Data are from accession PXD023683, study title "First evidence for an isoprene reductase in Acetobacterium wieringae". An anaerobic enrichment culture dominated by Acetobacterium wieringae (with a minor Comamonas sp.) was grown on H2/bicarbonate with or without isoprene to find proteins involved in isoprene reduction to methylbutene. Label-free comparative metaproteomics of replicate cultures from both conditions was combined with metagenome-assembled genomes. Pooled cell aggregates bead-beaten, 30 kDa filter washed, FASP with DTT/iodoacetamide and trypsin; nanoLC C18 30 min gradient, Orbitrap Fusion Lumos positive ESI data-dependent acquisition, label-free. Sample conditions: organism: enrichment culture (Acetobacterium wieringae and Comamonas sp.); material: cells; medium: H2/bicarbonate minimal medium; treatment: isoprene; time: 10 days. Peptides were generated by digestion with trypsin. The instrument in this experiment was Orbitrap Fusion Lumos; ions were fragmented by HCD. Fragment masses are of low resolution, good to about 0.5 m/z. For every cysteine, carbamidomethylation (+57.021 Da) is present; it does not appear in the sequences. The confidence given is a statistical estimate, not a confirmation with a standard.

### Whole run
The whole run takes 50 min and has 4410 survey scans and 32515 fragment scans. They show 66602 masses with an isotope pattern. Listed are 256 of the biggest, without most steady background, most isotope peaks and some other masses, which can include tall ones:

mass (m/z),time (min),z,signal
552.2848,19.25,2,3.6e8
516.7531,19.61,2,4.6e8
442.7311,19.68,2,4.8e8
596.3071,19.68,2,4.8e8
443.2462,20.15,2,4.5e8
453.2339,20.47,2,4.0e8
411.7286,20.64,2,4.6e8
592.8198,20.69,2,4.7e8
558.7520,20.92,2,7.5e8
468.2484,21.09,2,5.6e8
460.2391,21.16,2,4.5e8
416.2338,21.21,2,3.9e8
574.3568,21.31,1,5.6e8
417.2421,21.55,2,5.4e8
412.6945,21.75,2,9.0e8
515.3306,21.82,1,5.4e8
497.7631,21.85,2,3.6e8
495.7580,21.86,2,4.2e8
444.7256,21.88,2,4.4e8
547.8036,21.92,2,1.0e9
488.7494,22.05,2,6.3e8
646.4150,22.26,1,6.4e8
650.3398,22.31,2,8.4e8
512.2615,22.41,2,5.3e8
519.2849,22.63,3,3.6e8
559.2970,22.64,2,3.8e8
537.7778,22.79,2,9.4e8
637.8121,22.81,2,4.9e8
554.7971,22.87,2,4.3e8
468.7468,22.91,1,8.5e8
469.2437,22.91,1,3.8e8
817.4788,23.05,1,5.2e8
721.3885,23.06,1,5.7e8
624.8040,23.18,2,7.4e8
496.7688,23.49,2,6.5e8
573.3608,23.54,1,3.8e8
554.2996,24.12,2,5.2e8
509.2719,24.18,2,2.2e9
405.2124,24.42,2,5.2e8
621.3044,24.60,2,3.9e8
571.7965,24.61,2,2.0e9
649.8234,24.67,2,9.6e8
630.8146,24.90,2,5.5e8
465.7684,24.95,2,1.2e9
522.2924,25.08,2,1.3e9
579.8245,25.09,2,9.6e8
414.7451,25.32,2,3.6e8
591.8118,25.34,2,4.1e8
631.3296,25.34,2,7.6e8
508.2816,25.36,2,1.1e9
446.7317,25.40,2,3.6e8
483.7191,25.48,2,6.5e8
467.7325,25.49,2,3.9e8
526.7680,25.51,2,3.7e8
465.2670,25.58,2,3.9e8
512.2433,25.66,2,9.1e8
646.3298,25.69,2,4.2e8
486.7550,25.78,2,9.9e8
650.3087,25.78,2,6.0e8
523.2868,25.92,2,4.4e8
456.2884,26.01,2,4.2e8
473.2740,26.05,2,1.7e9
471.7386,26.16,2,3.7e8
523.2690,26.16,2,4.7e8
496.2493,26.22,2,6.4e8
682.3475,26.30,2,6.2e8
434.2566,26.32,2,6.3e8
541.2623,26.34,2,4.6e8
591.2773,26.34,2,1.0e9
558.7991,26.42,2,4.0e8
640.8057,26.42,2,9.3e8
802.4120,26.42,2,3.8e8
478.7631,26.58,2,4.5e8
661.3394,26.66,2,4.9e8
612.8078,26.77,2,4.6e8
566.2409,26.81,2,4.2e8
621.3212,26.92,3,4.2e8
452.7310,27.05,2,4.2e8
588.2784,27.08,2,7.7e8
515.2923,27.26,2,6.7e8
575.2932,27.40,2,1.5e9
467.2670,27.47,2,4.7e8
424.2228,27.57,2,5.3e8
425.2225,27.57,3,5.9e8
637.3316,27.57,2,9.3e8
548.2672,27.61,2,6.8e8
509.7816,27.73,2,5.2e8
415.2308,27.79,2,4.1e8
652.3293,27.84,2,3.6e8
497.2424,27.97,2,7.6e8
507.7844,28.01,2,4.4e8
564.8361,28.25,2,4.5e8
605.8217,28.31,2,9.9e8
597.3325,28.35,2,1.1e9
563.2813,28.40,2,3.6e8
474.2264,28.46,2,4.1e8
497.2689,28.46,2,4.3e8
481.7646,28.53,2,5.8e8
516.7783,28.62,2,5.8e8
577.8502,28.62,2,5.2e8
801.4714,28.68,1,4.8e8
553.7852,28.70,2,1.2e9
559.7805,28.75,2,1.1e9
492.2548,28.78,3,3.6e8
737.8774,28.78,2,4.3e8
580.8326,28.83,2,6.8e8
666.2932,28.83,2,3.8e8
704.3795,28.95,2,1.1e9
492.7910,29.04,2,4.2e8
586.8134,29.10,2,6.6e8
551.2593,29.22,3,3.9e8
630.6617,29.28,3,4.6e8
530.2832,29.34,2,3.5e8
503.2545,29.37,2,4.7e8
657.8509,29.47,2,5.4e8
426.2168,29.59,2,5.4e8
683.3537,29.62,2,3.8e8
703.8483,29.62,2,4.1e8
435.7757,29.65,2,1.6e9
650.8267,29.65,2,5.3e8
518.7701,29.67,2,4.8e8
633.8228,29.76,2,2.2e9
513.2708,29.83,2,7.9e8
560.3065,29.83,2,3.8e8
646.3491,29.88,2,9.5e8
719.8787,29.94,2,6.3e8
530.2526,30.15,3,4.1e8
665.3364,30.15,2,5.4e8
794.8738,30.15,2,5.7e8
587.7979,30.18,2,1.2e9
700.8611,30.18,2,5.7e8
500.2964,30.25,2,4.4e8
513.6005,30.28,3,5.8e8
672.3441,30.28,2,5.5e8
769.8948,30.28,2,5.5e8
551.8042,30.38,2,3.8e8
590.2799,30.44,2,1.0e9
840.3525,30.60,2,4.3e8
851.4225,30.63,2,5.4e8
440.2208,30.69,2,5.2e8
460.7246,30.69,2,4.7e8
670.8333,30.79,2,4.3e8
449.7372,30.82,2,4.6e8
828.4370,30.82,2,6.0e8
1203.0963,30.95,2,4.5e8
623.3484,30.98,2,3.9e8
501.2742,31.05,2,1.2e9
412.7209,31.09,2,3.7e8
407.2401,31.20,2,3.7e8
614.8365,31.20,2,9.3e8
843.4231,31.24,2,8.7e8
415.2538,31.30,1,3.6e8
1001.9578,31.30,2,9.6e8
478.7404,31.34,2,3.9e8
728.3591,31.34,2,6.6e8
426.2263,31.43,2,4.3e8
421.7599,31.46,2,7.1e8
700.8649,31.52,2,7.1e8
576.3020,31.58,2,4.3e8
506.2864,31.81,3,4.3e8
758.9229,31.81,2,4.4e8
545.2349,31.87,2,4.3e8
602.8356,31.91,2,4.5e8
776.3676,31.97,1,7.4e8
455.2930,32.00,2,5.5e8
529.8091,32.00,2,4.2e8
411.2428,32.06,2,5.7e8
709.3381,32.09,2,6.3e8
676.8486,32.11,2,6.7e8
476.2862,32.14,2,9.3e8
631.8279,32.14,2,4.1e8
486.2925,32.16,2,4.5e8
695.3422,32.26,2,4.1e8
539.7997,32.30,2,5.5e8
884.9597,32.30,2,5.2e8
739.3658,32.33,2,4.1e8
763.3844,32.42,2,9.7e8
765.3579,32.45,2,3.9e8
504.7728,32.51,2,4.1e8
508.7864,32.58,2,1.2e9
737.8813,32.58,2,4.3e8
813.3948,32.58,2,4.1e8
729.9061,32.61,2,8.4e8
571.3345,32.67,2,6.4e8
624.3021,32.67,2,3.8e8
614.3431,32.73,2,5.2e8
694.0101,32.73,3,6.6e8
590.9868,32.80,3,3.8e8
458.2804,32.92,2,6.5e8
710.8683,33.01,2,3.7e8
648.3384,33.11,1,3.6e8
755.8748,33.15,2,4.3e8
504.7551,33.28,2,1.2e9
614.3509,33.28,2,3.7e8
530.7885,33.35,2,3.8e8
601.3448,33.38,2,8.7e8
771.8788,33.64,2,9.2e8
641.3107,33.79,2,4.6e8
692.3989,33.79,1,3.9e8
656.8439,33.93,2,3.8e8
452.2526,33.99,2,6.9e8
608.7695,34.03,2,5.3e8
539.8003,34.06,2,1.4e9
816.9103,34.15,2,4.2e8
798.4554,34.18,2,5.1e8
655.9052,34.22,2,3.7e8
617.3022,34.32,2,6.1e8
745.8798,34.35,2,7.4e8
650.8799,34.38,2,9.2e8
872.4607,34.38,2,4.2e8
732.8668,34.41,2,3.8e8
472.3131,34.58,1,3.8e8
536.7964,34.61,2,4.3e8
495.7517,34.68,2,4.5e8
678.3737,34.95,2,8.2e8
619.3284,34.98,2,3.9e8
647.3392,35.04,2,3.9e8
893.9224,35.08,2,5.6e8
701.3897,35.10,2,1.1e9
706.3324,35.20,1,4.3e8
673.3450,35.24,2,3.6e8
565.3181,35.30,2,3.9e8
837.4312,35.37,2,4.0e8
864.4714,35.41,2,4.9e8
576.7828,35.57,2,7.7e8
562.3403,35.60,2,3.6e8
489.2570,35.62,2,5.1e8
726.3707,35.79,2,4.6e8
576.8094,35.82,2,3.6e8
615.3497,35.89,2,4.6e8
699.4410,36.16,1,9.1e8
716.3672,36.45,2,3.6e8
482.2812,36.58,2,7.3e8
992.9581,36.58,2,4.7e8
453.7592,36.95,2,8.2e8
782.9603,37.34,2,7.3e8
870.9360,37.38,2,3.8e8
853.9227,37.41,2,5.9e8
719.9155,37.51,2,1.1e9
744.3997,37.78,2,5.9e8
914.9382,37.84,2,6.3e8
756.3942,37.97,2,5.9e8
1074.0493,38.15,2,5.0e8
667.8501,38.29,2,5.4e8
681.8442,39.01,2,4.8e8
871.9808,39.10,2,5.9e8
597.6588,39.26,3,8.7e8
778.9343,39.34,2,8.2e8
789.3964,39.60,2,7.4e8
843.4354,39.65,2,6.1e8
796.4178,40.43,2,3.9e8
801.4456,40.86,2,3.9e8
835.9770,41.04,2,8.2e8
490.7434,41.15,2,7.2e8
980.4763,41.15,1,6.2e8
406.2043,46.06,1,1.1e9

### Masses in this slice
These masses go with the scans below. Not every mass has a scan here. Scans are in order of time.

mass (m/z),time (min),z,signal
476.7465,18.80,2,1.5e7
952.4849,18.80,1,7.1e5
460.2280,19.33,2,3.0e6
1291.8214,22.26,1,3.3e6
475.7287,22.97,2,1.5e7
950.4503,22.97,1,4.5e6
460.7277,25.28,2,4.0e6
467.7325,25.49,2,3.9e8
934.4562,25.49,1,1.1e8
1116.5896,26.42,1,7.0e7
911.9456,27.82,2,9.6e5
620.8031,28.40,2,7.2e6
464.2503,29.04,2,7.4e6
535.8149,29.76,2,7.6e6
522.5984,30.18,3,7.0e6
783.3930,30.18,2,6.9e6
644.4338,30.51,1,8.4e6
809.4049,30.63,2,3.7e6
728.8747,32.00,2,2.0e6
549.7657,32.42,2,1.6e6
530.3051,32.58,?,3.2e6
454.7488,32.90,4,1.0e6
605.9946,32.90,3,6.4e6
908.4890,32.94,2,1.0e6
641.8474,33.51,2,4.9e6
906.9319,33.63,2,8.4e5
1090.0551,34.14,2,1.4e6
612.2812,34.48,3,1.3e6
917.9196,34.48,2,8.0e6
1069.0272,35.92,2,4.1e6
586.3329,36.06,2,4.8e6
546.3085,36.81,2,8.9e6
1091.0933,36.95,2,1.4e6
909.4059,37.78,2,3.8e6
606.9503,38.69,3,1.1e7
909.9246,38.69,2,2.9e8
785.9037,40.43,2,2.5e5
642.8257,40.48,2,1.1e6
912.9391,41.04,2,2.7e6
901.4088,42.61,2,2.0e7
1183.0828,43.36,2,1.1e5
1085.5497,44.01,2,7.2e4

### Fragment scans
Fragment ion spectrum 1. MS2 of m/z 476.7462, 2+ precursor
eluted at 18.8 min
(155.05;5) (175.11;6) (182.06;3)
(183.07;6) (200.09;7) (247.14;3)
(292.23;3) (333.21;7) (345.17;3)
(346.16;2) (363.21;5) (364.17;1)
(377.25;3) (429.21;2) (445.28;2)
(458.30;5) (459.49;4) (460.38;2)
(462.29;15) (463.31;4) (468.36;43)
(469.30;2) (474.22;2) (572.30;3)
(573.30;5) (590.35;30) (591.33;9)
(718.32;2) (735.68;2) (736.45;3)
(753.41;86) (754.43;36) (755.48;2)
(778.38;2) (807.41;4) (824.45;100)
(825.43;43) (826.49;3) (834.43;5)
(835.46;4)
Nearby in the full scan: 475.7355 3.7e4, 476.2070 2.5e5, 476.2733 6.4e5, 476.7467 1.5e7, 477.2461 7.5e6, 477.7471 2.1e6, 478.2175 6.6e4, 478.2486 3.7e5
Peptide matches: {"KAYQESAR": 0.98}
Annotation: {"824.45": "y7+", "753.41": "y6+", "825.43": "y7+ isotope", "754.43": "y6+ isotope", "590.35": "y5+", "462.29": "y4+", "591.33": "y5+ isotope", "200.09": "b2+", "333.21": "y3+", "183.07": "b2-NH3+", "175.11": "y1+", "363.21": "b3+", "573.30": "y5-NH3+", "807.41": "y7-NH3+", "377.25": "y6++", "736.45": "y6-NH3+", "345.17": "b3-H2O+", "572.30": "y5-H2O+", "474.22": "b4-NH3+", "445.28": "y4-NH3+", "778.38": "b7+", "364.17": "b3+ isotope"}

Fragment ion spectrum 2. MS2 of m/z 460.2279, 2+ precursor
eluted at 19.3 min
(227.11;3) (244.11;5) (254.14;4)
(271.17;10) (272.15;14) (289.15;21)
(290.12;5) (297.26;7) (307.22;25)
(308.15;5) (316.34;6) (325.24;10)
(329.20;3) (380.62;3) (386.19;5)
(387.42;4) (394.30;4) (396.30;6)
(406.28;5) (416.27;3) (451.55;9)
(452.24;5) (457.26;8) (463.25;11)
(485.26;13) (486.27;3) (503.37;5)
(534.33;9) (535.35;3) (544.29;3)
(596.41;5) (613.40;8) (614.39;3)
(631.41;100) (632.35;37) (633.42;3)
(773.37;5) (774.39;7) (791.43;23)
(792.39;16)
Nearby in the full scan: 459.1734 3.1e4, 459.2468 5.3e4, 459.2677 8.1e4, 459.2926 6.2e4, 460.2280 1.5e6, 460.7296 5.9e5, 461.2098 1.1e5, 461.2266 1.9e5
Peptide matches: {"KCPAGVCK": 0.99}
Annotation: {"631.41": "y6+", "632.35": "y6+ isotope", "307.22": "y2+", "791.43": "y7+", "289.15": "b2+", "272.15": "b2-NH3+", "463.25": "y4+", "271.17": "b2-H2O+", "534.33": "y5+", "451.55": "precursor-H2O++", "613.40": "b6+", "457.26": "b4+", "774.39": "y7-NH3+", "316.34": "y6++", "396.30": "y7++", "596.41": "b6-NH3+", "386.19": "b3+", "773.37": "b7+", "406.28": "y3+", "535.35": "y5+ isotope"}

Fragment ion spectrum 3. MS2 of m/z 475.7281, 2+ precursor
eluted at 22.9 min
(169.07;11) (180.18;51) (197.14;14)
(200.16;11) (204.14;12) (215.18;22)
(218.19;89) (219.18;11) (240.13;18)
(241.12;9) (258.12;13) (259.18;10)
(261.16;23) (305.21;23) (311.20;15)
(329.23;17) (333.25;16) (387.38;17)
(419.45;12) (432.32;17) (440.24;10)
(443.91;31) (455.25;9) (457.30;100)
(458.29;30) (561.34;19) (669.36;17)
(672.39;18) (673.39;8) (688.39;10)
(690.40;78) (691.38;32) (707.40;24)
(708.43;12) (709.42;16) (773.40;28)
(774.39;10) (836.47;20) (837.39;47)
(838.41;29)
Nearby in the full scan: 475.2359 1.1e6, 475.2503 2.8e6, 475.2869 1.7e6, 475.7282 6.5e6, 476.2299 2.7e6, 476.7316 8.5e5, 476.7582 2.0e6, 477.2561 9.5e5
Peptide matches: {"LM[+15.9949]EEVDAK": 0.99}
Annotation: {"218.19": "y2+", "690.40": "y6+", "837.39": "y7+", "691.38": "y6+ isotope", "838.41": "y7+ isotope", "261.16": "b2+", "561.34": "y5+", "672.39": "y6-H2O+", "432.32": "y4+", "333.25": "y3+", "419.45": "y7++", "200.16": "y2-H2O+"}

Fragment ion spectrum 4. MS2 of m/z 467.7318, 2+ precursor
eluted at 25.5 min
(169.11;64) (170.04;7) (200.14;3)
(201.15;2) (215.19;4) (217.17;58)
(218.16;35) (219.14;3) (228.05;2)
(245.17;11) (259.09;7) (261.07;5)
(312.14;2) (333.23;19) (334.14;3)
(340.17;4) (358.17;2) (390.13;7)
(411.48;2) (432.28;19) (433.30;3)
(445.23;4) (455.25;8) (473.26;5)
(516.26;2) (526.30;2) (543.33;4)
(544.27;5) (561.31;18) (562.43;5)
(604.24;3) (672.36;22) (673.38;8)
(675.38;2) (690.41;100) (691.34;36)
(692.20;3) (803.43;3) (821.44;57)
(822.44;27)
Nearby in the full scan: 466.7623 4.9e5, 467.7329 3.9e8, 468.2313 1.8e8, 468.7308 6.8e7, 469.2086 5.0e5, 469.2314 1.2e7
Compared with scan 3, the neutral mass is about 15.99 Da lighter. The peaks in common include scan 3's y3+, y4+, y5+ and y6+. Shifted by that mass: that scan's b2+ to 245.17, y7+ to 821.44.
Peptide matches: {"LMEEVDAK": 0.99}
Annotation: {"690.41": "y6+", "217.17": "a2+", "821.44": "y7+", "691.34": "y6+ isotope", "822.44": "y7+ isotope", "672.36": "y6-H2O+", "333.23": "y3+", "432.28": "y4+", "561.31": "y5+", "245.17": "b2+", "544.27": "y5-NH3+", "562.43": "y5+ isotope", "543.33": "y5-H2O+", "803.43": "y7-H2O+", "200.14": "y2-H2O+", "433.30": "y4+ isotope"}

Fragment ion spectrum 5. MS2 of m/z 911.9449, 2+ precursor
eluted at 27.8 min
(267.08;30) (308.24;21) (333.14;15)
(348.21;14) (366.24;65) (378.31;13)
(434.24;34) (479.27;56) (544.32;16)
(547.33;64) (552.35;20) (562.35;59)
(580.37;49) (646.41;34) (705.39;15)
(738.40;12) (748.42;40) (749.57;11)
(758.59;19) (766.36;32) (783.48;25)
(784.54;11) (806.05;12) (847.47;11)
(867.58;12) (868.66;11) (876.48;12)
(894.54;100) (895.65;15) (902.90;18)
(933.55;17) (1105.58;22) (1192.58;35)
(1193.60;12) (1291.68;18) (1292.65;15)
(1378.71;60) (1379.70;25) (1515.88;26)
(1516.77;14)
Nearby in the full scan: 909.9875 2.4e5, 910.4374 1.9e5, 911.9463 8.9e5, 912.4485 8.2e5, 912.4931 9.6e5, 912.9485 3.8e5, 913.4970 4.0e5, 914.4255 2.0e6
Peptide matches: {"GHLHSVSGDVEAPFSQR": 0.90}
Annotation: {"1378.71": "y13+", "1192.58": "y11+", "646.41": "y12++", "1515.88": "y14+", "1379.70": "y13+ isotope", "1105.58": "y10+", "308.24": "b3+", "758.59": "y14++", "1291.68": "y12+", "902.90": "precursor-H2O++", "933.55": "y8+", "544.32": "y10-H2O++", "705.39": "y6+", "1292.65": "y12+ isotope", "1516.77": "y14+ isotope", "1193.60": "y11+ isotope", "806.05": "y15-H2O++"}

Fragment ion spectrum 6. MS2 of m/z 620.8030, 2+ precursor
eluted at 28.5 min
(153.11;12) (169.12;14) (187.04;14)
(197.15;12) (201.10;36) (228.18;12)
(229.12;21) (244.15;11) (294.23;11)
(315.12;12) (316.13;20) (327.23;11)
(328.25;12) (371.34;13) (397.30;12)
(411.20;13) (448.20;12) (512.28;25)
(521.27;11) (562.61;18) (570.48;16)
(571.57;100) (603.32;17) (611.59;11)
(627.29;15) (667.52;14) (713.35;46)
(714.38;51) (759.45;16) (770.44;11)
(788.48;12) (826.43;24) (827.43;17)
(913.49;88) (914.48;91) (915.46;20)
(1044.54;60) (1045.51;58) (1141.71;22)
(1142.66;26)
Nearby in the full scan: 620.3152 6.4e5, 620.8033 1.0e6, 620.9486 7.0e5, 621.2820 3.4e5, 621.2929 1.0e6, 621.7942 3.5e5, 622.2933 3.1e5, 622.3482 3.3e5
Peptide matches: {"VPMSISNSYSR": 0.99}
Annotation: {"571.57": "y10++", "913.49": "y8+", "1044.54": "y9+", "713.35": "y6+", "512.28": "y4+", "826.43": "y7+", "1141.71": "y10+", "827.43": "y7+ isotope", "169.12": "a2+", "397.30": "b4-H2O+", "328.25": "b3+", "788.48": "a8+", "197.15": "b2+", "244.15": "y2-H2O+"}

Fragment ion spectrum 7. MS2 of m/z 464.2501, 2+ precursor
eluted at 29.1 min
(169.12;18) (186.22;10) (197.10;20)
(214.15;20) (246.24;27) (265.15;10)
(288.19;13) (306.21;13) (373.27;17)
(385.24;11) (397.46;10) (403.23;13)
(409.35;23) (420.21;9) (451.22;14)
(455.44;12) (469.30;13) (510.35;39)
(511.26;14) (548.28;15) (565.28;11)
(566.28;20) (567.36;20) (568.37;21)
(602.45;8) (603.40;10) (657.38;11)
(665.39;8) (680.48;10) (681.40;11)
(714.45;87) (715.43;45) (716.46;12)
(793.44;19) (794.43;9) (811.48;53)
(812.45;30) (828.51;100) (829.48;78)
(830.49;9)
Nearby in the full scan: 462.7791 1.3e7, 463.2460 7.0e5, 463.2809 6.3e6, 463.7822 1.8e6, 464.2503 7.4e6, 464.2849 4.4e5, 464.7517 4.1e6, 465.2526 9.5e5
Peptide matches: {"VNGFTYVK": 0.99}
Annotation: {"828.51": "y7+", "714.45": "y6+", "811.48": "y7-NH3+", "715.43": "y6+ isotope", "510.35": "y4+", "812.45": "y7-NH3+ isotope", "246.24": "y2+", "409.35": "y3+", "214.15": "b2+", "197.10": "b2-NH3+", "511.26": "y4+ isotope", "455.44": "precursor-H2O++", "657.38": "y5+", "186.22": "a2+", "665.39": "b6-NH3+"}

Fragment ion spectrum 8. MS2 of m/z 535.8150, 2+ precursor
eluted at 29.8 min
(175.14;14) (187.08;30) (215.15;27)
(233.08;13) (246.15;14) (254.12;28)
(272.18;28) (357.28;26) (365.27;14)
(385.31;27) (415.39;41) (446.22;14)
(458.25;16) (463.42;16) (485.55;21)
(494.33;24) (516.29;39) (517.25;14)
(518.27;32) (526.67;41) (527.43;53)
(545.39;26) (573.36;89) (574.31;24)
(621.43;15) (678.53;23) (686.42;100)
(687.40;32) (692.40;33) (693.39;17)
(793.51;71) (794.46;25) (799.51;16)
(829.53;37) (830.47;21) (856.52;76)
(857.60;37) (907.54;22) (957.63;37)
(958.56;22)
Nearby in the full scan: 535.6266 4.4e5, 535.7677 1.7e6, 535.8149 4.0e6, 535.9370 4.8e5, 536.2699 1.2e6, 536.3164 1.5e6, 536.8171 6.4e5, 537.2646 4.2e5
Peptide matches: {"ITGILGPSGAGK": 0.99}
Annotation: {"686.42": "y8+", "573.36": "y7+", "856.52": "y10+", "526.67": "precursor-H2O++", "516.29": "y6+", "957.63": "y11+", "857.60": "y10+ isotope", "687.40": "y8+ isotope", "187.08": "a2+ or y2-NH3+", "254.12": "b3-H2O+", "272.18": "b3+", "215.15": "b2+", "385.31": "b4+", "357.28": "a4+", "574.31": "y7+ isotope", "958.56": "y11+ isotope", "799.51": "y9+", "517.25": "y6+ isotope"}

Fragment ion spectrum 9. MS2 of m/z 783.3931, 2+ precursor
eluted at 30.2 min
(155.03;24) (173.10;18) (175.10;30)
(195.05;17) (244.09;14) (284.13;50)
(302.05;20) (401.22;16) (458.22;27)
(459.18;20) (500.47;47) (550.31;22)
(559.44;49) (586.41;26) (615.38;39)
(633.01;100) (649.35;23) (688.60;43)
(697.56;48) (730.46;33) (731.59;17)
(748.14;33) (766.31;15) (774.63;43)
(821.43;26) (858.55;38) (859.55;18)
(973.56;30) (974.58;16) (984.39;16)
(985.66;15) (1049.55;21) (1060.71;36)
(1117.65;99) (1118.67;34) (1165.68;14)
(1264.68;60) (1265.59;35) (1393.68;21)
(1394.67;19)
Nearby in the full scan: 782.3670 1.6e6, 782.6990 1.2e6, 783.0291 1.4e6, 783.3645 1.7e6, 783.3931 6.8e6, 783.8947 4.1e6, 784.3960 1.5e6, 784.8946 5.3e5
Peptide matches: {"ATEFGSDKDDVLIR": 0.99}
Annotation: {"633.01": "y11++", "1117.65": "y10+", "1264.68": "y11+", "284.13": "b3-H2O+", "559.44": "y10++", "697.56": "y12++", "500.47": "y4+", "774.63": "precursor-H2O++", "615.38": "y5+", "858.55": "y7+", "1060.71": "y9+", "1265.59": "y11+ isotope", "1118.67": "y10+ isotope", "748.14": "y13++", "730.46": "y6+", "973.56": "y8+", "175.10": "y1+", "155.03": "b2-H2O+", "550.31": "y10-H2O++", "1393.68": "y12+", "302.05": "b3+", "1394.67": "y12+ isotope", "859.55": "y7+ isotope", "173.10": "b2+", "731.59": "y6+ isotope", "401.22": "y3+", "974.58": "y8+ isotope", "1165.68": "b11+"}

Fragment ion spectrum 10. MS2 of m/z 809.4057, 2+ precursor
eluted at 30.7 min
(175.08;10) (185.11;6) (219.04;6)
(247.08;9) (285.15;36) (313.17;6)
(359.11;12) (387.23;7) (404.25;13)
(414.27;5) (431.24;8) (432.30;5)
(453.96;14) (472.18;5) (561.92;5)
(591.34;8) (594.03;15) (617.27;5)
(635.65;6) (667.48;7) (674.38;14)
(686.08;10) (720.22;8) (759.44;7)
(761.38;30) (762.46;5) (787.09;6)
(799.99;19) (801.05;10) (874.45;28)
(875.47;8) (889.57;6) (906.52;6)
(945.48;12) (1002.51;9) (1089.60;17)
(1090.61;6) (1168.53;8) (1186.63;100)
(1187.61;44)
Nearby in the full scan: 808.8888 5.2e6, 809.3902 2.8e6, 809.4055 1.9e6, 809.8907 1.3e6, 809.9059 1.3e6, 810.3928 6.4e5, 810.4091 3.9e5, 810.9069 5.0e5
Peptide matches: {"LGNFPSQLSGGEQQR": 0.99}
Annotation: {"1186.63": "y11+", "285.15": "b3+", "761.38": "y7+", "874.45": "y8+", "1089.60": "y10+", "594.03": "y11++", "674.38": "y6+", "404.25": "a4+", "175.08": "y1+", "1002.51": "y9+", "875.47": "y8+ isotope", "1168.53": "y11-H2O+", "431.24": "y3+", "667.48": "y12++", "1090.61": "y10+ isotope", "762.46": "y7+ isotope", "617.27": "y5+"}

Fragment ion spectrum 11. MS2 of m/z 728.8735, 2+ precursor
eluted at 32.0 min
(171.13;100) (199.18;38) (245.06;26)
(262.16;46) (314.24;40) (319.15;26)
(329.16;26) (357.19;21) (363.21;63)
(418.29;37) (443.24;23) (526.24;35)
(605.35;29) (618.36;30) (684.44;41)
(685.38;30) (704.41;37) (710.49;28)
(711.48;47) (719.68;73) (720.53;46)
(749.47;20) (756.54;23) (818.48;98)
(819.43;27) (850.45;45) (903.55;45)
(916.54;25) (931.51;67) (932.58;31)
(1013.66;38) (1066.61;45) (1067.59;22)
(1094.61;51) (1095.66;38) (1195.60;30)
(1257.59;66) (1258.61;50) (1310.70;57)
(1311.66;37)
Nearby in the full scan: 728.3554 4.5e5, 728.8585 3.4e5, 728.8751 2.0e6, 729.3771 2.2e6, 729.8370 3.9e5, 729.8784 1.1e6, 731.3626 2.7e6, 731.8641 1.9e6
Peptide matches: {"GRDYLVNLYTDK": 0.99}
Annotation: {"818.48": "b7+", "719.68": "precursor-H2O++", "931.51": "b8+", "363.21": "y3+", "1310.70": "b11+", "1094.61": "b9+", "262.16": "y2+", "1095.66": "b9+ isotope", "704.41": "b6+", "1311.66": "b11+ isotope", "526.24": "y4+", "932.58": "b8+ isotope", "1195.60": "b10+", "605.35": "b5+", "819.43": "b7+ isotope", "245.06": "y2-NH3+", "329.16": "b3+"}

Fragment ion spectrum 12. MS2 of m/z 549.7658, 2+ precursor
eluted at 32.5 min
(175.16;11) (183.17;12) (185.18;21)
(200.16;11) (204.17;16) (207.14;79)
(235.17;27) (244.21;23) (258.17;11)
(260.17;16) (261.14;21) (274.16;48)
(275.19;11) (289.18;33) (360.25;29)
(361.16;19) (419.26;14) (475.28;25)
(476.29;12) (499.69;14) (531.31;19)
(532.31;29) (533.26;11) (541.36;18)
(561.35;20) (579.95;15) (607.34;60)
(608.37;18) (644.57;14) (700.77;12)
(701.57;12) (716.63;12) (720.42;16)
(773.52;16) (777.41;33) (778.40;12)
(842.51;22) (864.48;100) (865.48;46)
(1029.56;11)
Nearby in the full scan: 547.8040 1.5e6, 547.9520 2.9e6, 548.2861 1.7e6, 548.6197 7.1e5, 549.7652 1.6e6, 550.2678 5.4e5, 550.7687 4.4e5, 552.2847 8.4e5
Peptide matches: {"SFSGISMDVR": 0.95}
Annotation: {"864.48": "y8+", "207.14": "a2+", "607.34": "y5+", "274.16": "y2+", "865.48": "y8+ isotope", "777.41": "y7+", "235.17": "b2+", "561.35": "b6-H2O+", "608.37": "y5+ isotope", "720.42": "y6+", "778.40": "y7+ isotope", "175.16": "y1+"}

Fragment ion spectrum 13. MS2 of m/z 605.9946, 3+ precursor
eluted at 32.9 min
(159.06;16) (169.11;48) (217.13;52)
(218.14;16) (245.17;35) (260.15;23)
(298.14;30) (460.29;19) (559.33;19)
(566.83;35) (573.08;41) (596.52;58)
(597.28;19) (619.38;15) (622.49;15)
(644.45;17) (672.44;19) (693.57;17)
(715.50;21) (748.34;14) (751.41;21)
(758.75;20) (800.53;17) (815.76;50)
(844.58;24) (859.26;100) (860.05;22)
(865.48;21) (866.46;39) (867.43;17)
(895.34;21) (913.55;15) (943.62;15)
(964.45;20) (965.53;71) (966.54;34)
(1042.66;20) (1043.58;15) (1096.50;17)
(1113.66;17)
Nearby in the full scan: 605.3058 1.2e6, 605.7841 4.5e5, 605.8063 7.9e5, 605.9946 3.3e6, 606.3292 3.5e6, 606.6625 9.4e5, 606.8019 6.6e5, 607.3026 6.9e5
Peptide matches: {"VSDEDKAKVEAAIAELK": 0.99}
Annotation: {"859.26": "y16++", "815.76": "y15++", "169.11": "b2-H2O+", "573.08": "y16+++ or y5+", "844.58": "y8+", "260.15": "y2+", "715.50": "y7+", "460.29": "y4+", "693.57": "y13++", "644.45": "y6+", "159.06": "a2+", "622.49": "b12++", "943.62": "y9+"}

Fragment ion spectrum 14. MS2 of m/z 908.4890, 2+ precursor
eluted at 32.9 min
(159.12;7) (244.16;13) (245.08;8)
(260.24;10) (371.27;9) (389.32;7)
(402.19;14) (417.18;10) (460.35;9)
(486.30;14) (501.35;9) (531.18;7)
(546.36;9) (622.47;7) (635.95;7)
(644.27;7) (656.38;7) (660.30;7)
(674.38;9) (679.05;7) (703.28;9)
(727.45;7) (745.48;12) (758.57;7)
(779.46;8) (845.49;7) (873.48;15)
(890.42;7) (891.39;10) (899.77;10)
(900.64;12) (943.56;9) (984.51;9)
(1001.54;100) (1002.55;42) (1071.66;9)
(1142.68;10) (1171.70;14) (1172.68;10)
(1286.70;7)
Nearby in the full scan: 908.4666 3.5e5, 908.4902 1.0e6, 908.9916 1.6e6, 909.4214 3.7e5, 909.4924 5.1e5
The same neutral mass as scan 13, in a different charge state and at about the same time. The peaks in common include scan 13's b12++, y2+, y4+, y6+ and y9+.
Peptide matches: {"VSDEDKAKVEAAIAELK": 0.99}
Annotation: {"873.48": "b8+", "745.48": "b7+", "1172.68": "b11+", "899.77": "precursor-H2O++", "1142.68": "y11+", "260.24": "y2+", "546.36": "b5+", "943.56": "y9+", "371.27": "y3-H2O+", "674.38": "b6+", "1071.66": "y10+", "460.35": "y4+", "635.95": "y12++", "389.32": "y3+", "622.47": "b12++", "845.49": "a8+", "159.12": "a2+", "679.05": "b13++", "656.38": "b6-H2O+", "727.45": "b7-H2O+", "644.27": "y6+"}

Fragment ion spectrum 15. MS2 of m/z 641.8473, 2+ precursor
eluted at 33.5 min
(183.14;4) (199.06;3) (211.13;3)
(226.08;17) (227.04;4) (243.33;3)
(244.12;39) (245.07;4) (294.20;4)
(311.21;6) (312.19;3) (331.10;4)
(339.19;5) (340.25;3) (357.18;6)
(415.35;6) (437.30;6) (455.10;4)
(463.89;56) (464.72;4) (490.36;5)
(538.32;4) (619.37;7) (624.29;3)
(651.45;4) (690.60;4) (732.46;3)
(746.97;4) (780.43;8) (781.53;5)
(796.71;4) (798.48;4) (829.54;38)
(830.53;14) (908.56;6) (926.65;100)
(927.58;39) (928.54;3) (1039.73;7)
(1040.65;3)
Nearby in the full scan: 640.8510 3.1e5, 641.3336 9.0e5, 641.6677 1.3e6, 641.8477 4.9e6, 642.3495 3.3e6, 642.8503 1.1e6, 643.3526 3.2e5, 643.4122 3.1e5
Peptide matches: {"ENLPPIETLEK": 0.99}
Annotation: {"926.65": "y8+", "463.89": "y8++", "927.58": "y8+ isotope", "244.12": "b2+", "829.54": "y7+", "226.08": "b2-H2O+", "830.53": "y7+ isotope", "619.37": "y5+", "1039.73": "y9+", "908.56": "y8-H2O+", "415.35": "y7++", "357.18": "b3+", "437.30": "b4-NH3+", "490.36": "y4+", "339.19": "b3-H2O+", "732.46": "y6+", "1040.65": "y9+ isotope"}

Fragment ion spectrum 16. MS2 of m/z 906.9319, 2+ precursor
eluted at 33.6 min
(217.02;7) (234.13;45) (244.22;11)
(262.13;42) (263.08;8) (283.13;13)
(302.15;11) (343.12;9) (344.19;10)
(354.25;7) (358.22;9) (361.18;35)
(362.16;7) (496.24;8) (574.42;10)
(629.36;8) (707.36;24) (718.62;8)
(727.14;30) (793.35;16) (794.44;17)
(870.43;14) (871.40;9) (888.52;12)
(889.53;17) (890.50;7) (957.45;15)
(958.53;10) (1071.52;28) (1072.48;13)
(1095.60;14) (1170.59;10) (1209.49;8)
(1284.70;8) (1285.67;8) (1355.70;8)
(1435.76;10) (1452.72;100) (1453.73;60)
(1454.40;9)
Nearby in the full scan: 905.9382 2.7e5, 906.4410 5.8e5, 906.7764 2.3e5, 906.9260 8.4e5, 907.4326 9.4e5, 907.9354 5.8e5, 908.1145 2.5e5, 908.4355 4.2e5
Peptide matches: {"NFVPANVNSYSFDNPK": 0.99}
Annotation: {"1452.72": "y13+", "1453.73": "y13+ isotope", "234.13": "a2+", "262.13": "b2+", "361.18": "b3+", "727.14": "y13++", "1071.52": "y9+", "707.36": "y6+", "957.45": "y8+", "870.43": "y7+", "1072.48": "y9+ isotope", "244.22": "y2+", "344.19": "b3-NH3+", "958.53": "y8+ isotope", "1435.76": "y13-NH3+", "1170.59": "y10+", "358.22": "y3+", "343.12": "b3-H2O+", "871.40": "y7+ isotope", "1284.70": "y11+", "1355.70": "y12+", "1285.67": "y11+ isotope", "362.16": "b3+ isotope"}

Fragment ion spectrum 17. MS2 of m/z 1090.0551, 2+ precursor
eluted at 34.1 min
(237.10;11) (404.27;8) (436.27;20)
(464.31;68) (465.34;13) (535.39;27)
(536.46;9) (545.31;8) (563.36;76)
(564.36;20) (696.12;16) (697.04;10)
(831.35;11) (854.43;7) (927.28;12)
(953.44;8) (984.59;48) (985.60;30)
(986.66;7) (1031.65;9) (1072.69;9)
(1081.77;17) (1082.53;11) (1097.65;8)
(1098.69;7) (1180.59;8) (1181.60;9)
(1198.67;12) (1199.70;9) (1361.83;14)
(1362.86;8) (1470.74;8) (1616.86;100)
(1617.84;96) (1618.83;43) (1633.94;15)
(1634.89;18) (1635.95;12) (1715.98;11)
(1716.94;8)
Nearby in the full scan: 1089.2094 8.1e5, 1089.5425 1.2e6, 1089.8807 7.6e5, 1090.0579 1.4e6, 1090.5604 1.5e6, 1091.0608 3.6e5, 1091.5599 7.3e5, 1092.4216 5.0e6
Peptide matches: {"VAGVHVPDEMIAELQADKEK": 0.90}
Annotation: {"1616.86": "y14+", "1617.84": "y14+ isotope", "563.36": "b6+", "464.31": "b5+", "535.39": "a6+", "564.36": "b6+ isotope", "436.27": "a5+", "465.34": "b5+ isotope", "927.28": "y16++", "1715.98": "y15+", "831.35": "y7+", "1031.65": "y9+", "1716.94": "y15+ isotope", "545.31": "b6-H2O+", "404.27": "y3+"}

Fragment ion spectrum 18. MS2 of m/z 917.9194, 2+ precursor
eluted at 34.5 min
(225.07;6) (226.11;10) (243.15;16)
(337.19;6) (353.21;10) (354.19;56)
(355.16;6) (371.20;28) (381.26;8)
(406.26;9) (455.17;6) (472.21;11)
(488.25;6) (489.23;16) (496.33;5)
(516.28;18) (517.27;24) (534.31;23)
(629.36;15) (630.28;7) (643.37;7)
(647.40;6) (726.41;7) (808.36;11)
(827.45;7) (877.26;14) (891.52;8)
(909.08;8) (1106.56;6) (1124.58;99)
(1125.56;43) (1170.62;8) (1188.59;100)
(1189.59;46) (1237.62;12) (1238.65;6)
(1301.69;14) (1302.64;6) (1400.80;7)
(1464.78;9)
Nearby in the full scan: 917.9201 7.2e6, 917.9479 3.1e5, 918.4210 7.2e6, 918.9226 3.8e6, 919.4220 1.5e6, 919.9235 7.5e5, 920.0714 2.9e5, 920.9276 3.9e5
Peptide matches: {"QNQYIPAETM[+15.9949]FDSFK": 0.99}
Annotation: {"1188.59": "y10+", "354.19": "b3-NH3+", "1189.59": "y10+ isotope", "371.20": "b3+", "517.27": "b4-NH3+", "534.31": "b4+", "516.28": "b4-H2O+", "243.15": "b2+", "629.36": "b5-H2O+", "1301.69": "y11+", "353.21": "b3-H2O+", "226.11": "b2-NH3+", "1464.78": "y12+", "1170.62": "y10-H2O+", "381.26": "y3+", "891.52": "y7+", "909.08": "precursor-H2O++", "643.37": "y5+", "726.41": "b6-H2O+", "225.07": "b2-H2O+", "647.40": "b5+", "355.16": "b3-NH3+ isotope", "1302.64": "y11+ isotope", "496.33": "y4+"}

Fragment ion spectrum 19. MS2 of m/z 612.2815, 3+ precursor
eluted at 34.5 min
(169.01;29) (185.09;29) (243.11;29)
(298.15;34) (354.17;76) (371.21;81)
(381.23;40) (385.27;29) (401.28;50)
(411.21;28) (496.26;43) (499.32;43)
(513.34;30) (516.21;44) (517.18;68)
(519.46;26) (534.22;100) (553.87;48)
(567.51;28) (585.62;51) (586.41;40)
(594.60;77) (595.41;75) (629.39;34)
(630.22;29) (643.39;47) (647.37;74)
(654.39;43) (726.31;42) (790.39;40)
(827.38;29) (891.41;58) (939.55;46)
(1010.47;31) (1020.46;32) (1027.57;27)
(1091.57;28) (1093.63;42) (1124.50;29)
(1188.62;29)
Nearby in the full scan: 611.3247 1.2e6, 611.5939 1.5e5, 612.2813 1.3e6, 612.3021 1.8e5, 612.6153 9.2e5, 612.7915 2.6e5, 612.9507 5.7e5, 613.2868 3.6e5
The same neutral mass as scan 18, at another charge and at about the same time. Recurring here: that scan's b3+, b4+, b5+, y3+, y4+, y5+, y7+ and y10+.
Peptide matches: {"QNQYIPAETM[+15.9949]FDSFK": 0.99}
Annotation: {"534.22": "b4+", "371.21": "b3+", "594.60": "y10++", "354.17": "b3-NH3+", "647.37": "b5+", "891.41": "y7+", "643.39": "y5+", "516.21": "b4-H2O+", "496.26": "y4+", "381.23": "y3+", "790.39": "y6+", "1020.46": "y8+", "1188.62": "y10+", "243.11": "b2+", "1091.57": "y9+", "1027.57": "b9-H2O+"}

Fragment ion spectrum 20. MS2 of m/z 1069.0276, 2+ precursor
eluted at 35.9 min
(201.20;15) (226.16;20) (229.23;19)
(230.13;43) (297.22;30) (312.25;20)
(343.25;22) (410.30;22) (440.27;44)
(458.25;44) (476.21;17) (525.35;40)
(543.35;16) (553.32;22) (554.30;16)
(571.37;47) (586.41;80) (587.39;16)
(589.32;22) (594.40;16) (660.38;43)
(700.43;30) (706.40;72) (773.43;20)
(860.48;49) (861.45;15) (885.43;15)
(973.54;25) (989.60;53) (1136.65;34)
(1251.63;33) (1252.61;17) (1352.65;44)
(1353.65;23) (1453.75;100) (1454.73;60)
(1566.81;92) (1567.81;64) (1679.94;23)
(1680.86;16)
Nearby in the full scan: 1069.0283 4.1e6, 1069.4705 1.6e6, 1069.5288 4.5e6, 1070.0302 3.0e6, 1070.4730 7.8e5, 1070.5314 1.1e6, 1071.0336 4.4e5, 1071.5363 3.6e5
Peptide matches: {"EVTQIITTDYICNPDNLK": 0.99}
Annotation: {"1453.75": "y12+", "1566.81": "y13+", "586.41": "y5+", "1567.81": "y13+ isotope", "1454.73": "y12+ isotope", "860.48": "y7+", "571.37": "b5+", "458.25": "b4+", "1352.65": "y11+", "440.27": "b4-H2O+", "1136.65": "y9+", "1251.63": "y10+", "700.43": "y6+", "973.54": "y8+", "1679.94": "y14+", "1353.65": "y11+ isotope", "553.32": "b5-H2O+", "312.25": "b3-H2O+", "229.23": "b2+", "1252.61": "y10+ isotope", "1680.86": "y14+ isotope", "543.35": "a5+", "587.39": "y5+ isotope", "201.20": "a2+", "861.45": "y7+ isotope"}

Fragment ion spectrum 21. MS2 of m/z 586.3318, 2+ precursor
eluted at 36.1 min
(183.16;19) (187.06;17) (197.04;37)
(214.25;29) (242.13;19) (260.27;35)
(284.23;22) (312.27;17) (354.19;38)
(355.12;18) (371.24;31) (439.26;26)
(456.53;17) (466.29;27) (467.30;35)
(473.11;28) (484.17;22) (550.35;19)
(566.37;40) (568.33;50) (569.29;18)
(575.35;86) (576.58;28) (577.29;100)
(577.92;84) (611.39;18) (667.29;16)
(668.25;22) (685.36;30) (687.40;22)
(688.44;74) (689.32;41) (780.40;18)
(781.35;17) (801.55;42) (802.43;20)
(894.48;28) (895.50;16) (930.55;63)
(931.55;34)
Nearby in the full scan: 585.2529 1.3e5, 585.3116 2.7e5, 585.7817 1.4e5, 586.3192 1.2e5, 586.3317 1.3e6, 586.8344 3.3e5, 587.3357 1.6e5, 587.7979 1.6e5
Peptide matches: {"QLEILGEELK": 0.99}
Annotation: {"577.29": "precursor-H2O++", "575.35": "y5+", "688.44": "y6+", "930.55": "y8+", "801.55": "y7+", "689.32": "y6+ isotope", "354.19": "b3-NH3+", "467.30": "b4-NH3+", "260.27": "y2+", "931.55": "y8+ isotope", "371.24": "b3+", "214.25": "a2+", "894.48": "b8-H2O+", "466.29": "b4-H2O+", "802.43": "y7+ isotope", "242.13": "b2+"}

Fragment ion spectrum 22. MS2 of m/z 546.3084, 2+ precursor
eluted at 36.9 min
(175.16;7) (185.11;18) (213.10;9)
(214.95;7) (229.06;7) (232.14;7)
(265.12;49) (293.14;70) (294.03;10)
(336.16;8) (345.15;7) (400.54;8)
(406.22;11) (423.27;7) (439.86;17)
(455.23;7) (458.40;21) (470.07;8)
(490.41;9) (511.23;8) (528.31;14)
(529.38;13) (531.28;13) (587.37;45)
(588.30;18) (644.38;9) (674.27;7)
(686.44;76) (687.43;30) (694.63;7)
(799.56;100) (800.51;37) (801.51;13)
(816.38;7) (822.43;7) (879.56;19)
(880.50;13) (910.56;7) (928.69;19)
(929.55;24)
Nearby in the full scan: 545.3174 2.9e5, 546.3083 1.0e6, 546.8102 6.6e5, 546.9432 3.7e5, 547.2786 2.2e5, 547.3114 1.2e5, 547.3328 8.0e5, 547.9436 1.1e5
Peptide matches: {"YEIVELIGR": 0.99}
Annotation: {"799.56": "y7+", "686.44": "y6+", "293.14": "b2+", "265.12": "a2+", "587.37": "y5+", "800.51": "y7+ isotope", "687.43": "y6+ isotope", "458.40": "y4+", "928.69": "y8+", "588.30": "y5+ isotope", "406.22": "b3+", "400.54": "y7++", "910.56": "y8-H2O+", "232.14": "y2+", "345.15": "y3+", "175.16": "y1+"}

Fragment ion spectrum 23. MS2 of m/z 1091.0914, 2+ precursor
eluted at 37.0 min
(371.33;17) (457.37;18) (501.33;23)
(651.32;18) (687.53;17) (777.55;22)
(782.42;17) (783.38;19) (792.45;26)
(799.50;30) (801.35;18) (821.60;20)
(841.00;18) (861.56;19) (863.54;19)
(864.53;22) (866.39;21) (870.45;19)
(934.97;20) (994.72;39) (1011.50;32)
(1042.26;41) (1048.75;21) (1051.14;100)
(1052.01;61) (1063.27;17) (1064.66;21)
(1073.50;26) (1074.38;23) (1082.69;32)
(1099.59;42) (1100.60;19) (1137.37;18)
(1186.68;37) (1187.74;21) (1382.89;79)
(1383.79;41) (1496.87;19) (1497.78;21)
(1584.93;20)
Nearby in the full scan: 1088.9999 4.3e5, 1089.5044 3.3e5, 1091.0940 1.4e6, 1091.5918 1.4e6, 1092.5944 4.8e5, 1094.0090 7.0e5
Peptide matches: {"EKLNLSNPVSPDSIADLAAVK": 0.90}
Annotation: {"1382.89": "y14+", "1099.59": "y11+", "1383.79": "y14+ isotope", "1186.68": "y12+", "799.50": "b7+", "792.45": "y16++", "501.33": "y5+", "1064.66": "b10-H2O+", "1497.78": "y15+ isotope", "1187.74": "y12+ isotope", "1100.60": "y11+ isotope", "870.45": "y9-NH3+", "1496.87": "y15+", "457.37": "a4+", "841.00": "b16++", "782.42": "b7-NH3+", "371.33": "b3+", "687.53": "y7+"}

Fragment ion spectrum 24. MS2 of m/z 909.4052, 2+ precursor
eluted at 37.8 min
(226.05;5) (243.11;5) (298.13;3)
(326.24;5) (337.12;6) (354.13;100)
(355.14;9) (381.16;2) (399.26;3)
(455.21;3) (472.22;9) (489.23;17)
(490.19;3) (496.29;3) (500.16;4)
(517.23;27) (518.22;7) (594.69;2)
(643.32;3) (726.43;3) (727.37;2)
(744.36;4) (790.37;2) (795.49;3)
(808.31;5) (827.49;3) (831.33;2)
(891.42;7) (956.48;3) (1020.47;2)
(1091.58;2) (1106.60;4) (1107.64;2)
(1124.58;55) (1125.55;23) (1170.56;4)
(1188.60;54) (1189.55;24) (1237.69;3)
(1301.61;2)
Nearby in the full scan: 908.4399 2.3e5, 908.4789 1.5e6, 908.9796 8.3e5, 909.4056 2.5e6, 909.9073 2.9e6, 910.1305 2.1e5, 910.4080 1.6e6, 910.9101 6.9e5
Relative to scan 19, this peptide measures about 17.03 Da lighter. The peaks in common include scan 19's y4+, y5+, y6+, y7+, y8+, y9+, y10+ and y10++. Moved by the same mass: that scan's b2+ to 226.05, b3+ to 354.13, b4+ to 517.23.
Peptide matches: {"[-17.0265]-QNQYIPAETM[+15.9949]FDSFK": 0.99}
Annotation: {"354.13": "b3+", "1188.60": "y10+", "517.23": "b4+", "1189.55": "y10+ isotope", "489.23": "a4+", "355.14": "b3+ isotope", "518.22": "b4+ isotope", "891.42": "y7+", "337.12": "b3-NH3+", "226.05": "b2+", "326.24": "a3+", "1170.56": "y10-H2O+", "500.16": "b4-NH3+", "643.32": "y5+", "496.29": "y4+", "594.69": "y10++", "381.16": "y3+", "1020.47": "y8+", "727.37": "b6+", "1301.61": "y11+", "1091.58": "y9+", "790.37": "y6+"}

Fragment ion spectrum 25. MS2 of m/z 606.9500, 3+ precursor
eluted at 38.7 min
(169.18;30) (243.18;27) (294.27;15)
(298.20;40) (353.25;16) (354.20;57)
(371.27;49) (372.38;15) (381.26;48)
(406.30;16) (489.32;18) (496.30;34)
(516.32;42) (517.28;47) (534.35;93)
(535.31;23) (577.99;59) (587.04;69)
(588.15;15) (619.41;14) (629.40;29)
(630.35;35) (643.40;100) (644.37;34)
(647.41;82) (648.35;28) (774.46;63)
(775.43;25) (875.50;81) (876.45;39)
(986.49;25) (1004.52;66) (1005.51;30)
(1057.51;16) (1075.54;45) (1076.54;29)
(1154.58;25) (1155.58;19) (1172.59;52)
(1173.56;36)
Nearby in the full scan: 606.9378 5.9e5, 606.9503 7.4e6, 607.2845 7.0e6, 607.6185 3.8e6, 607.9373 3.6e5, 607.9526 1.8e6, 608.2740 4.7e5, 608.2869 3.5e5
Against scan 19, the neutral mass is about 15.99 Da lighter. The peaks in common include that scan's b2+, b3+, b4+, b5+, y3+, y4+ and y5+. Shifted by that mass: that scan's y6+ to 774.46, y7+ to 875.50, y8+ to 1004.52, y9+ to 1075.54, y10+ to 1172.59.
Peptide matches: {"QNQYIPAETMFDSFK": 0.99}
Annotation: {"643.40": "y5+", "534.35": "b4+", "647.41": "b5+", "875.50": "y7+", "587.04": "y10++", "1004.52": "y8+", "774.46": "y6+", "354.20": "b3-NH3+", "1172.59": "y10+", "371.27": "b3+", "381.26": "y3+", "517.28": "b4-NH3+", "1075.54": "y9+", "516.32": "b4-H2O+", "876.45": "y7+ isotope", "1173.56": "y10+ isotope", "630.35": "b5-NH3+", "644.37": "y5+ isotope", "496.30": "y4+", "1005.51": "y8+ isotope", "629.40": "b5-H2O+", "1076.54": "y9+ isotope", "648.35": "b5+ isotope", "243.18": "b2+", "775.43": "y6+ isotope", "986.49": "y8-H2O+", "1154.58": "y10-H2O+", "535.31": "b4+ isotope", "1155.58": "y10-H2O+ isotope", "353.25": "b3-H2O+", "1057.51": "y9-H2O+", "294.27": "y2+", "372.38": "b3+ isotope", "619.41": "a5+"}

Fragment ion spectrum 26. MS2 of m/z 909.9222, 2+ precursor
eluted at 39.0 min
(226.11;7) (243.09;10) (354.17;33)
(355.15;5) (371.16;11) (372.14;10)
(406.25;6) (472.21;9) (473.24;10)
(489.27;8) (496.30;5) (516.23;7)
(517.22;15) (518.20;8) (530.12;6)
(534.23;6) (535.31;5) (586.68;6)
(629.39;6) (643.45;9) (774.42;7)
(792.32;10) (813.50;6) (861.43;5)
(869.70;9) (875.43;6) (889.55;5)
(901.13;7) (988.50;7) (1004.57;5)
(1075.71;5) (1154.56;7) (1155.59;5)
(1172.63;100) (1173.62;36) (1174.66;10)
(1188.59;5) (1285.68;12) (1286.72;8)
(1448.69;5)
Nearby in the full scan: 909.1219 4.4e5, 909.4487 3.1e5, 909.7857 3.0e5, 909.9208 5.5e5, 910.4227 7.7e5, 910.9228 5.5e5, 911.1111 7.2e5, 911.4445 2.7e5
Same neutral mass as scan 25, at another charge and at about the same time. Recurring here: that scan's b4+, y4+, y5+, y6+, y7+, y8+, y9+ and y10+.
Peptide matches: {"QNQYIPAETMFDSFK": 0.99}
Annotation: {"1172.63": "y10+", "1173.62": "y10+ isotope", "354.17": "b3-NH3+", "517.22": "b4-NH3+", "1285.68": "y11+", "371.16": "b3+", "243.09": "b2+", "643.45": "y5+", "1286.72": "y11+ isotope", "1154.56": "y10-H2O+", "516.23": "b4-H2O+", "901.13": "precursor-H2O++", "226.11": "b2-NH3+", "774.42": "y6+", "534.23": "b4+", "629.39": "b5-H2O+", "875.43": "y7+", "496.30": "y4+", "1448.69": "y12+", "1004.57": "y8+", "1075.71": "y9+", "355.15": "b3-NH3+ isotope"}

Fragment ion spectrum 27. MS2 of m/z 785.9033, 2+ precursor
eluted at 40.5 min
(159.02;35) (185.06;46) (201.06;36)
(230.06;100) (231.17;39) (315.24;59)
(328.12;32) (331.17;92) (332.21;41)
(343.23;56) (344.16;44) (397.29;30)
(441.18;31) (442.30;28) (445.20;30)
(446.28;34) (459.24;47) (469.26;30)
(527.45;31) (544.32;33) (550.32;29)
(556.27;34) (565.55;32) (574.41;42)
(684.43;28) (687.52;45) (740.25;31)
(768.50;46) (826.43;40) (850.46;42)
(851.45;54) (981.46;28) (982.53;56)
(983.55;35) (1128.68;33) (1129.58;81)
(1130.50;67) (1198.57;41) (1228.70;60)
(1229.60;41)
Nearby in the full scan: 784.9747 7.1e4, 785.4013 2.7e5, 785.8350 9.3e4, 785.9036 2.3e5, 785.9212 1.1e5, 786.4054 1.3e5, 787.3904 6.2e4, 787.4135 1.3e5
Peptide matches: {"TGAIVFMGTVFDPSK isolated at M+1": 0.99}
Annotation: {"230.06": "b3+", "331.17": "y3+", "343.23": "b4+", "850.46": "y8+", "159.02": "b2+", "446.28": "y4+", "1128.68": "y10+", "397.29": "y7++", "981.46": "y9+"}

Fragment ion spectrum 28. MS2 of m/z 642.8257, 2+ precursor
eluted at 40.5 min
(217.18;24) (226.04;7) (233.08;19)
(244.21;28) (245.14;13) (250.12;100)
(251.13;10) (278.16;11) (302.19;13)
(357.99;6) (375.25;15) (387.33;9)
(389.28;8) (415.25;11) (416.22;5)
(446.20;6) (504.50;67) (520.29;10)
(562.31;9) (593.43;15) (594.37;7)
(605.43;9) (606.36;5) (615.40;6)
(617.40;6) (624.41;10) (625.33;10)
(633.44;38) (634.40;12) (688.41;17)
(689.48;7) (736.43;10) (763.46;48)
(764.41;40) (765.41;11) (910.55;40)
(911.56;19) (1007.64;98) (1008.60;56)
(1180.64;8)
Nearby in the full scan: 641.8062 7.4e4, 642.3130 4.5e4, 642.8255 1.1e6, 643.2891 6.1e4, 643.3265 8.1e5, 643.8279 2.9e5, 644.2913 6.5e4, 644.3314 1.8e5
Peptide matches: {"NYPFGLFAMPK": 0.99}
Annotation: {"250.12": "a2+", "1007.64": "y9+", "504.50": "y9++", "1008.60": "y9+ isotope", "763.46": "y7+", "910.55": "y8+", "633.44": "precursor-H2O++", "244.21": "y2+", "911.56": "y8+ isotope", "688.41": "y6-H2O+", "593.43": "y5+", "375.25": "b3+ or y3+", "278.16": "b2+", "562.31": "b5-NH3+", "594.37": "y5+ isotope", "446.20": "y4+"}

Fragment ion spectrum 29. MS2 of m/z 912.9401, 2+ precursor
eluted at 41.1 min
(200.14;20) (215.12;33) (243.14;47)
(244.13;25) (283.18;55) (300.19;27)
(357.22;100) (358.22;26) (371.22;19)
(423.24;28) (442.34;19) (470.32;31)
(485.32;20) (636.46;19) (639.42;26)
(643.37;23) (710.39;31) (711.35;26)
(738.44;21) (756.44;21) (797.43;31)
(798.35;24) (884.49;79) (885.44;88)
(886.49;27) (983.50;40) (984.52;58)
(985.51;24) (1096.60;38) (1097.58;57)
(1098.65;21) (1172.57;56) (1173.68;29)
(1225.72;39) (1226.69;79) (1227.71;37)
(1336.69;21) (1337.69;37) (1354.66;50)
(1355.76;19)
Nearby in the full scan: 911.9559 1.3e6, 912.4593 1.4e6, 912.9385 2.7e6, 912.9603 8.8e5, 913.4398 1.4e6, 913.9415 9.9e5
Peptide matches: {"ELGLTEITDAEVEAATY": 0.90}
Annotation: {"1172.57": "b11+", "283.18": "y2+", "243.14": "b2+", "215.12": "a2+", "1173.68": "b11+ isotope", "300.19": "b3+", "643.37": "b6+", "738.44": "b7-H2O+", "756.44": "b7+"}

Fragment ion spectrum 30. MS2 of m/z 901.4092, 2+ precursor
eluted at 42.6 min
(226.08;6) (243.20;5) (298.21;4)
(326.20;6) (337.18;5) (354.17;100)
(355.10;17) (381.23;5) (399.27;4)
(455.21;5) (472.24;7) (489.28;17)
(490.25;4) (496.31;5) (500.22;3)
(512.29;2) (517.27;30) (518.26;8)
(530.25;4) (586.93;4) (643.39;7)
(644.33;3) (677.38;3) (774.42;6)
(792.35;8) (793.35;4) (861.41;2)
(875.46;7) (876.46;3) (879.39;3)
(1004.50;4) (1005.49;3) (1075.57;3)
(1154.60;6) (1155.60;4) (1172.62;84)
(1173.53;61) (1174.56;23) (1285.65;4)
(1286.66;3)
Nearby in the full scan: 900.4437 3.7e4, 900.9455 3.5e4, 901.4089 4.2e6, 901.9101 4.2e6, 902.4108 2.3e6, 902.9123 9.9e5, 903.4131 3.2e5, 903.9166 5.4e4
Against scan 24, this peptide measures about 15.99 Da lighter. Shared peaks include scan 24's b2+, b3+, b4+, y3+, y4+ and y5+. Moved by the same mass: that scan's y6+ to 774.42, y7+ to 875.46, y8+ to 1004.50, y9+ to 1075.57, y10+ to 1172.62.
Peptide matches: {"[-17.0265]-QNQYIPAETMFDSFK": 0.99}
Annotation: {"354.17": "b3+", "1172.62": "y10+", "1173.53": "y10+ isotope", "517.27": "b4+", "355.10": "b3+ isotope", "489.28": "a4+", "518.26": "b4+ isotope", "643.39": "y5+", "875.46": "y7+", "326.20": "a3+", "226.08": "b2+", "1154.60": "y10-H2O+", "774.42": "y6+", "381.23": "y3+", "337.18": "b3-NH3+", "496.31": "y4+", "586.93": "y10++", "1285.65": "y11+", "1004.50": "y8+", "876.46": "y7+ isotope", "644.33": "y5+ isotope", "1286.66": "y11+ isotope", "1075.57": "y9+", "1005.49": "y8+ isotope", "500.22": "b4-NH3+"}

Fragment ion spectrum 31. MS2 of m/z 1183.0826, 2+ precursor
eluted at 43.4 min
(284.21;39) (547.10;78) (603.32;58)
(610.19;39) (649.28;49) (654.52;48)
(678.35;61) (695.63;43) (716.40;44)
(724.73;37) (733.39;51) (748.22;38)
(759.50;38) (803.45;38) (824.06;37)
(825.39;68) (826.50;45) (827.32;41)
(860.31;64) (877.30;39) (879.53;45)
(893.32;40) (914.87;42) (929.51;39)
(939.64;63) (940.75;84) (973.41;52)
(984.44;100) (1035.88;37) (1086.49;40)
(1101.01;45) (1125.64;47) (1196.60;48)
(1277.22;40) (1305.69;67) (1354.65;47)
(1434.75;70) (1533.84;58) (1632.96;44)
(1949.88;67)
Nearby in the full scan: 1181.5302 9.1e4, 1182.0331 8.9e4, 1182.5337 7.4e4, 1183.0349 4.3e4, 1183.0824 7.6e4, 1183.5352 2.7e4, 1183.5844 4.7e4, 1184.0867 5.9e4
Peptide matches: {"NDNFLEVVEGYTPLQAVEEAK": 0.90}
Annotation: {"984.44": "y9+", "1434.75": "y13+", "1305.69": "y12+", "1533.84": "y14+", "733.39": "b6+", "716.40": "b6-NH3+", "1632.96": "y15+"}

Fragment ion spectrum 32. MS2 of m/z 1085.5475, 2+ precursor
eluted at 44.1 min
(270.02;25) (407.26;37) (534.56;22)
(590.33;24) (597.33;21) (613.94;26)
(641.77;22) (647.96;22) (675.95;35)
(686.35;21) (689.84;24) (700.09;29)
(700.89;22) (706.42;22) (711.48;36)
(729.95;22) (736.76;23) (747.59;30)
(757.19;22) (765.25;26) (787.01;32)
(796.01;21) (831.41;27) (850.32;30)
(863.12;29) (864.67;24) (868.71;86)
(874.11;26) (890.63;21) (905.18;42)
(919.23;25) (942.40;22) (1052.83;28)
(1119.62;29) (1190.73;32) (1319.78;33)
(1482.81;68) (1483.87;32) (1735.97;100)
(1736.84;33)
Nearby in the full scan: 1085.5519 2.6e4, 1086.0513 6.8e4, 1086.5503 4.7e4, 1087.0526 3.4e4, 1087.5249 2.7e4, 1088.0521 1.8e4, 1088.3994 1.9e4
Peptide matches: {"ISSFPGVYEATSEVIDQLSK": 0.90}
Annotation: {"1735.97": "y16+", "868.71": "y16++", "1482.81": "y13+", "407.26": "a4+", "1319.78": "y12+", "1736.84": "y16+ isotope", "1483.87": "y13+ isotope", "1190.73": "y11+", "1119.62": "y10+", "590.33": "y5+", "942.40": "y17++", "686.35": "y6-NH3+"}

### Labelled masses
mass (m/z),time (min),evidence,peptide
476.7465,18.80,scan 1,KAYQESAR
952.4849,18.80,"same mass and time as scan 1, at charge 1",KAYQESAR
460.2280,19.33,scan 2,KCPAGVCK
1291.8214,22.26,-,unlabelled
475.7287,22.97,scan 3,LM[+15.9949]EEVDAK
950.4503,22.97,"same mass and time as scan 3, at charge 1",LM[+15.9949]EEVDAK
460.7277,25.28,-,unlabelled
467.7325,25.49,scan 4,LMEEVDAK
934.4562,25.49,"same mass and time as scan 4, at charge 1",LMEEVDAK
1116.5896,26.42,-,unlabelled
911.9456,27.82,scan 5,GHLHSVSGDVEAPFSQR
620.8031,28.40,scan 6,VPMSISNSYSR
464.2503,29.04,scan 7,VNGFTYVK
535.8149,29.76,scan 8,ITGILGPSGAGK
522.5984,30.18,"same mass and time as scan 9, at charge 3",ATEFGSDKDDVLIR
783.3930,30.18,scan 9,ATEFGSDKDDVLIR
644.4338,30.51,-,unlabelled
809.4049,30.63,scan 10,LGNFPSQLSGGEQQR
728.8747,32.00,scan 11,GRDYLVNLYTDK
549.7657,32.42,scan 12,SFSGISMDVR
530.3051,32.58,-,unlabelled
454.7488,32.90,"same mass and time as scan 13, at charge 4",VSDEDKAKVEAAIAELK
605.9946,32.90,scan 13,VSDEDKAKVEAAIAELK
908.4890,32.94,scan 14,VSDEDKAKVEAAIAELK
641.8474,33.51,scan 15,ENLPPIETLEK
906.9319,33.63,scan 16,NFVPANVNSYSFDNPK
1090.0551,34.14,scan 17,VAGVHVPDEMIAELQADKEK
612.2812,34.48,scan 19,QNQYIPAETM[+15.9949]FDSFK
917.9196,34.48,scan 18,QNQYIPAETM[+15.9949]FDSFK
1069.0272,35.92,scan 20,EVTQIITTDYICNPDNLK
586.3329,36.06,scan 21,QLEILGEELK
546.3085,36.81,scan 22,YEIVELIGR
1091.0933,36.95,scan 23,EKLNLSNPVSPDSIADLAAVK
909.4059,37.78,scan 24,[-17.0265]-QNQYIPAETM[+15.9949]FDSFK
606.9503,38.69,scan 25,QNQYIPAETMFDSFK
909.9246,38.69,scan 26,QNQYIPAETMFDSFK
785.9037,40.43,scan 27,TGAIVFMGTVFDPSK isolated at M+1
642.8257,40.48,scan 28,NYPFGLFAMPK
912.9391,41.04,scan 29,ELGLTEITDAEVEAATY
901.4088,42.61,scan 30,[-17.0265]-QNQYIPAETMFDSFK
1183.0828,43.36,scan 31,NDNFLEVVEGYTPLQAVEEAK
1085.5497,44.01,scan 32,ISSFPGVYEATSEVIDQLSK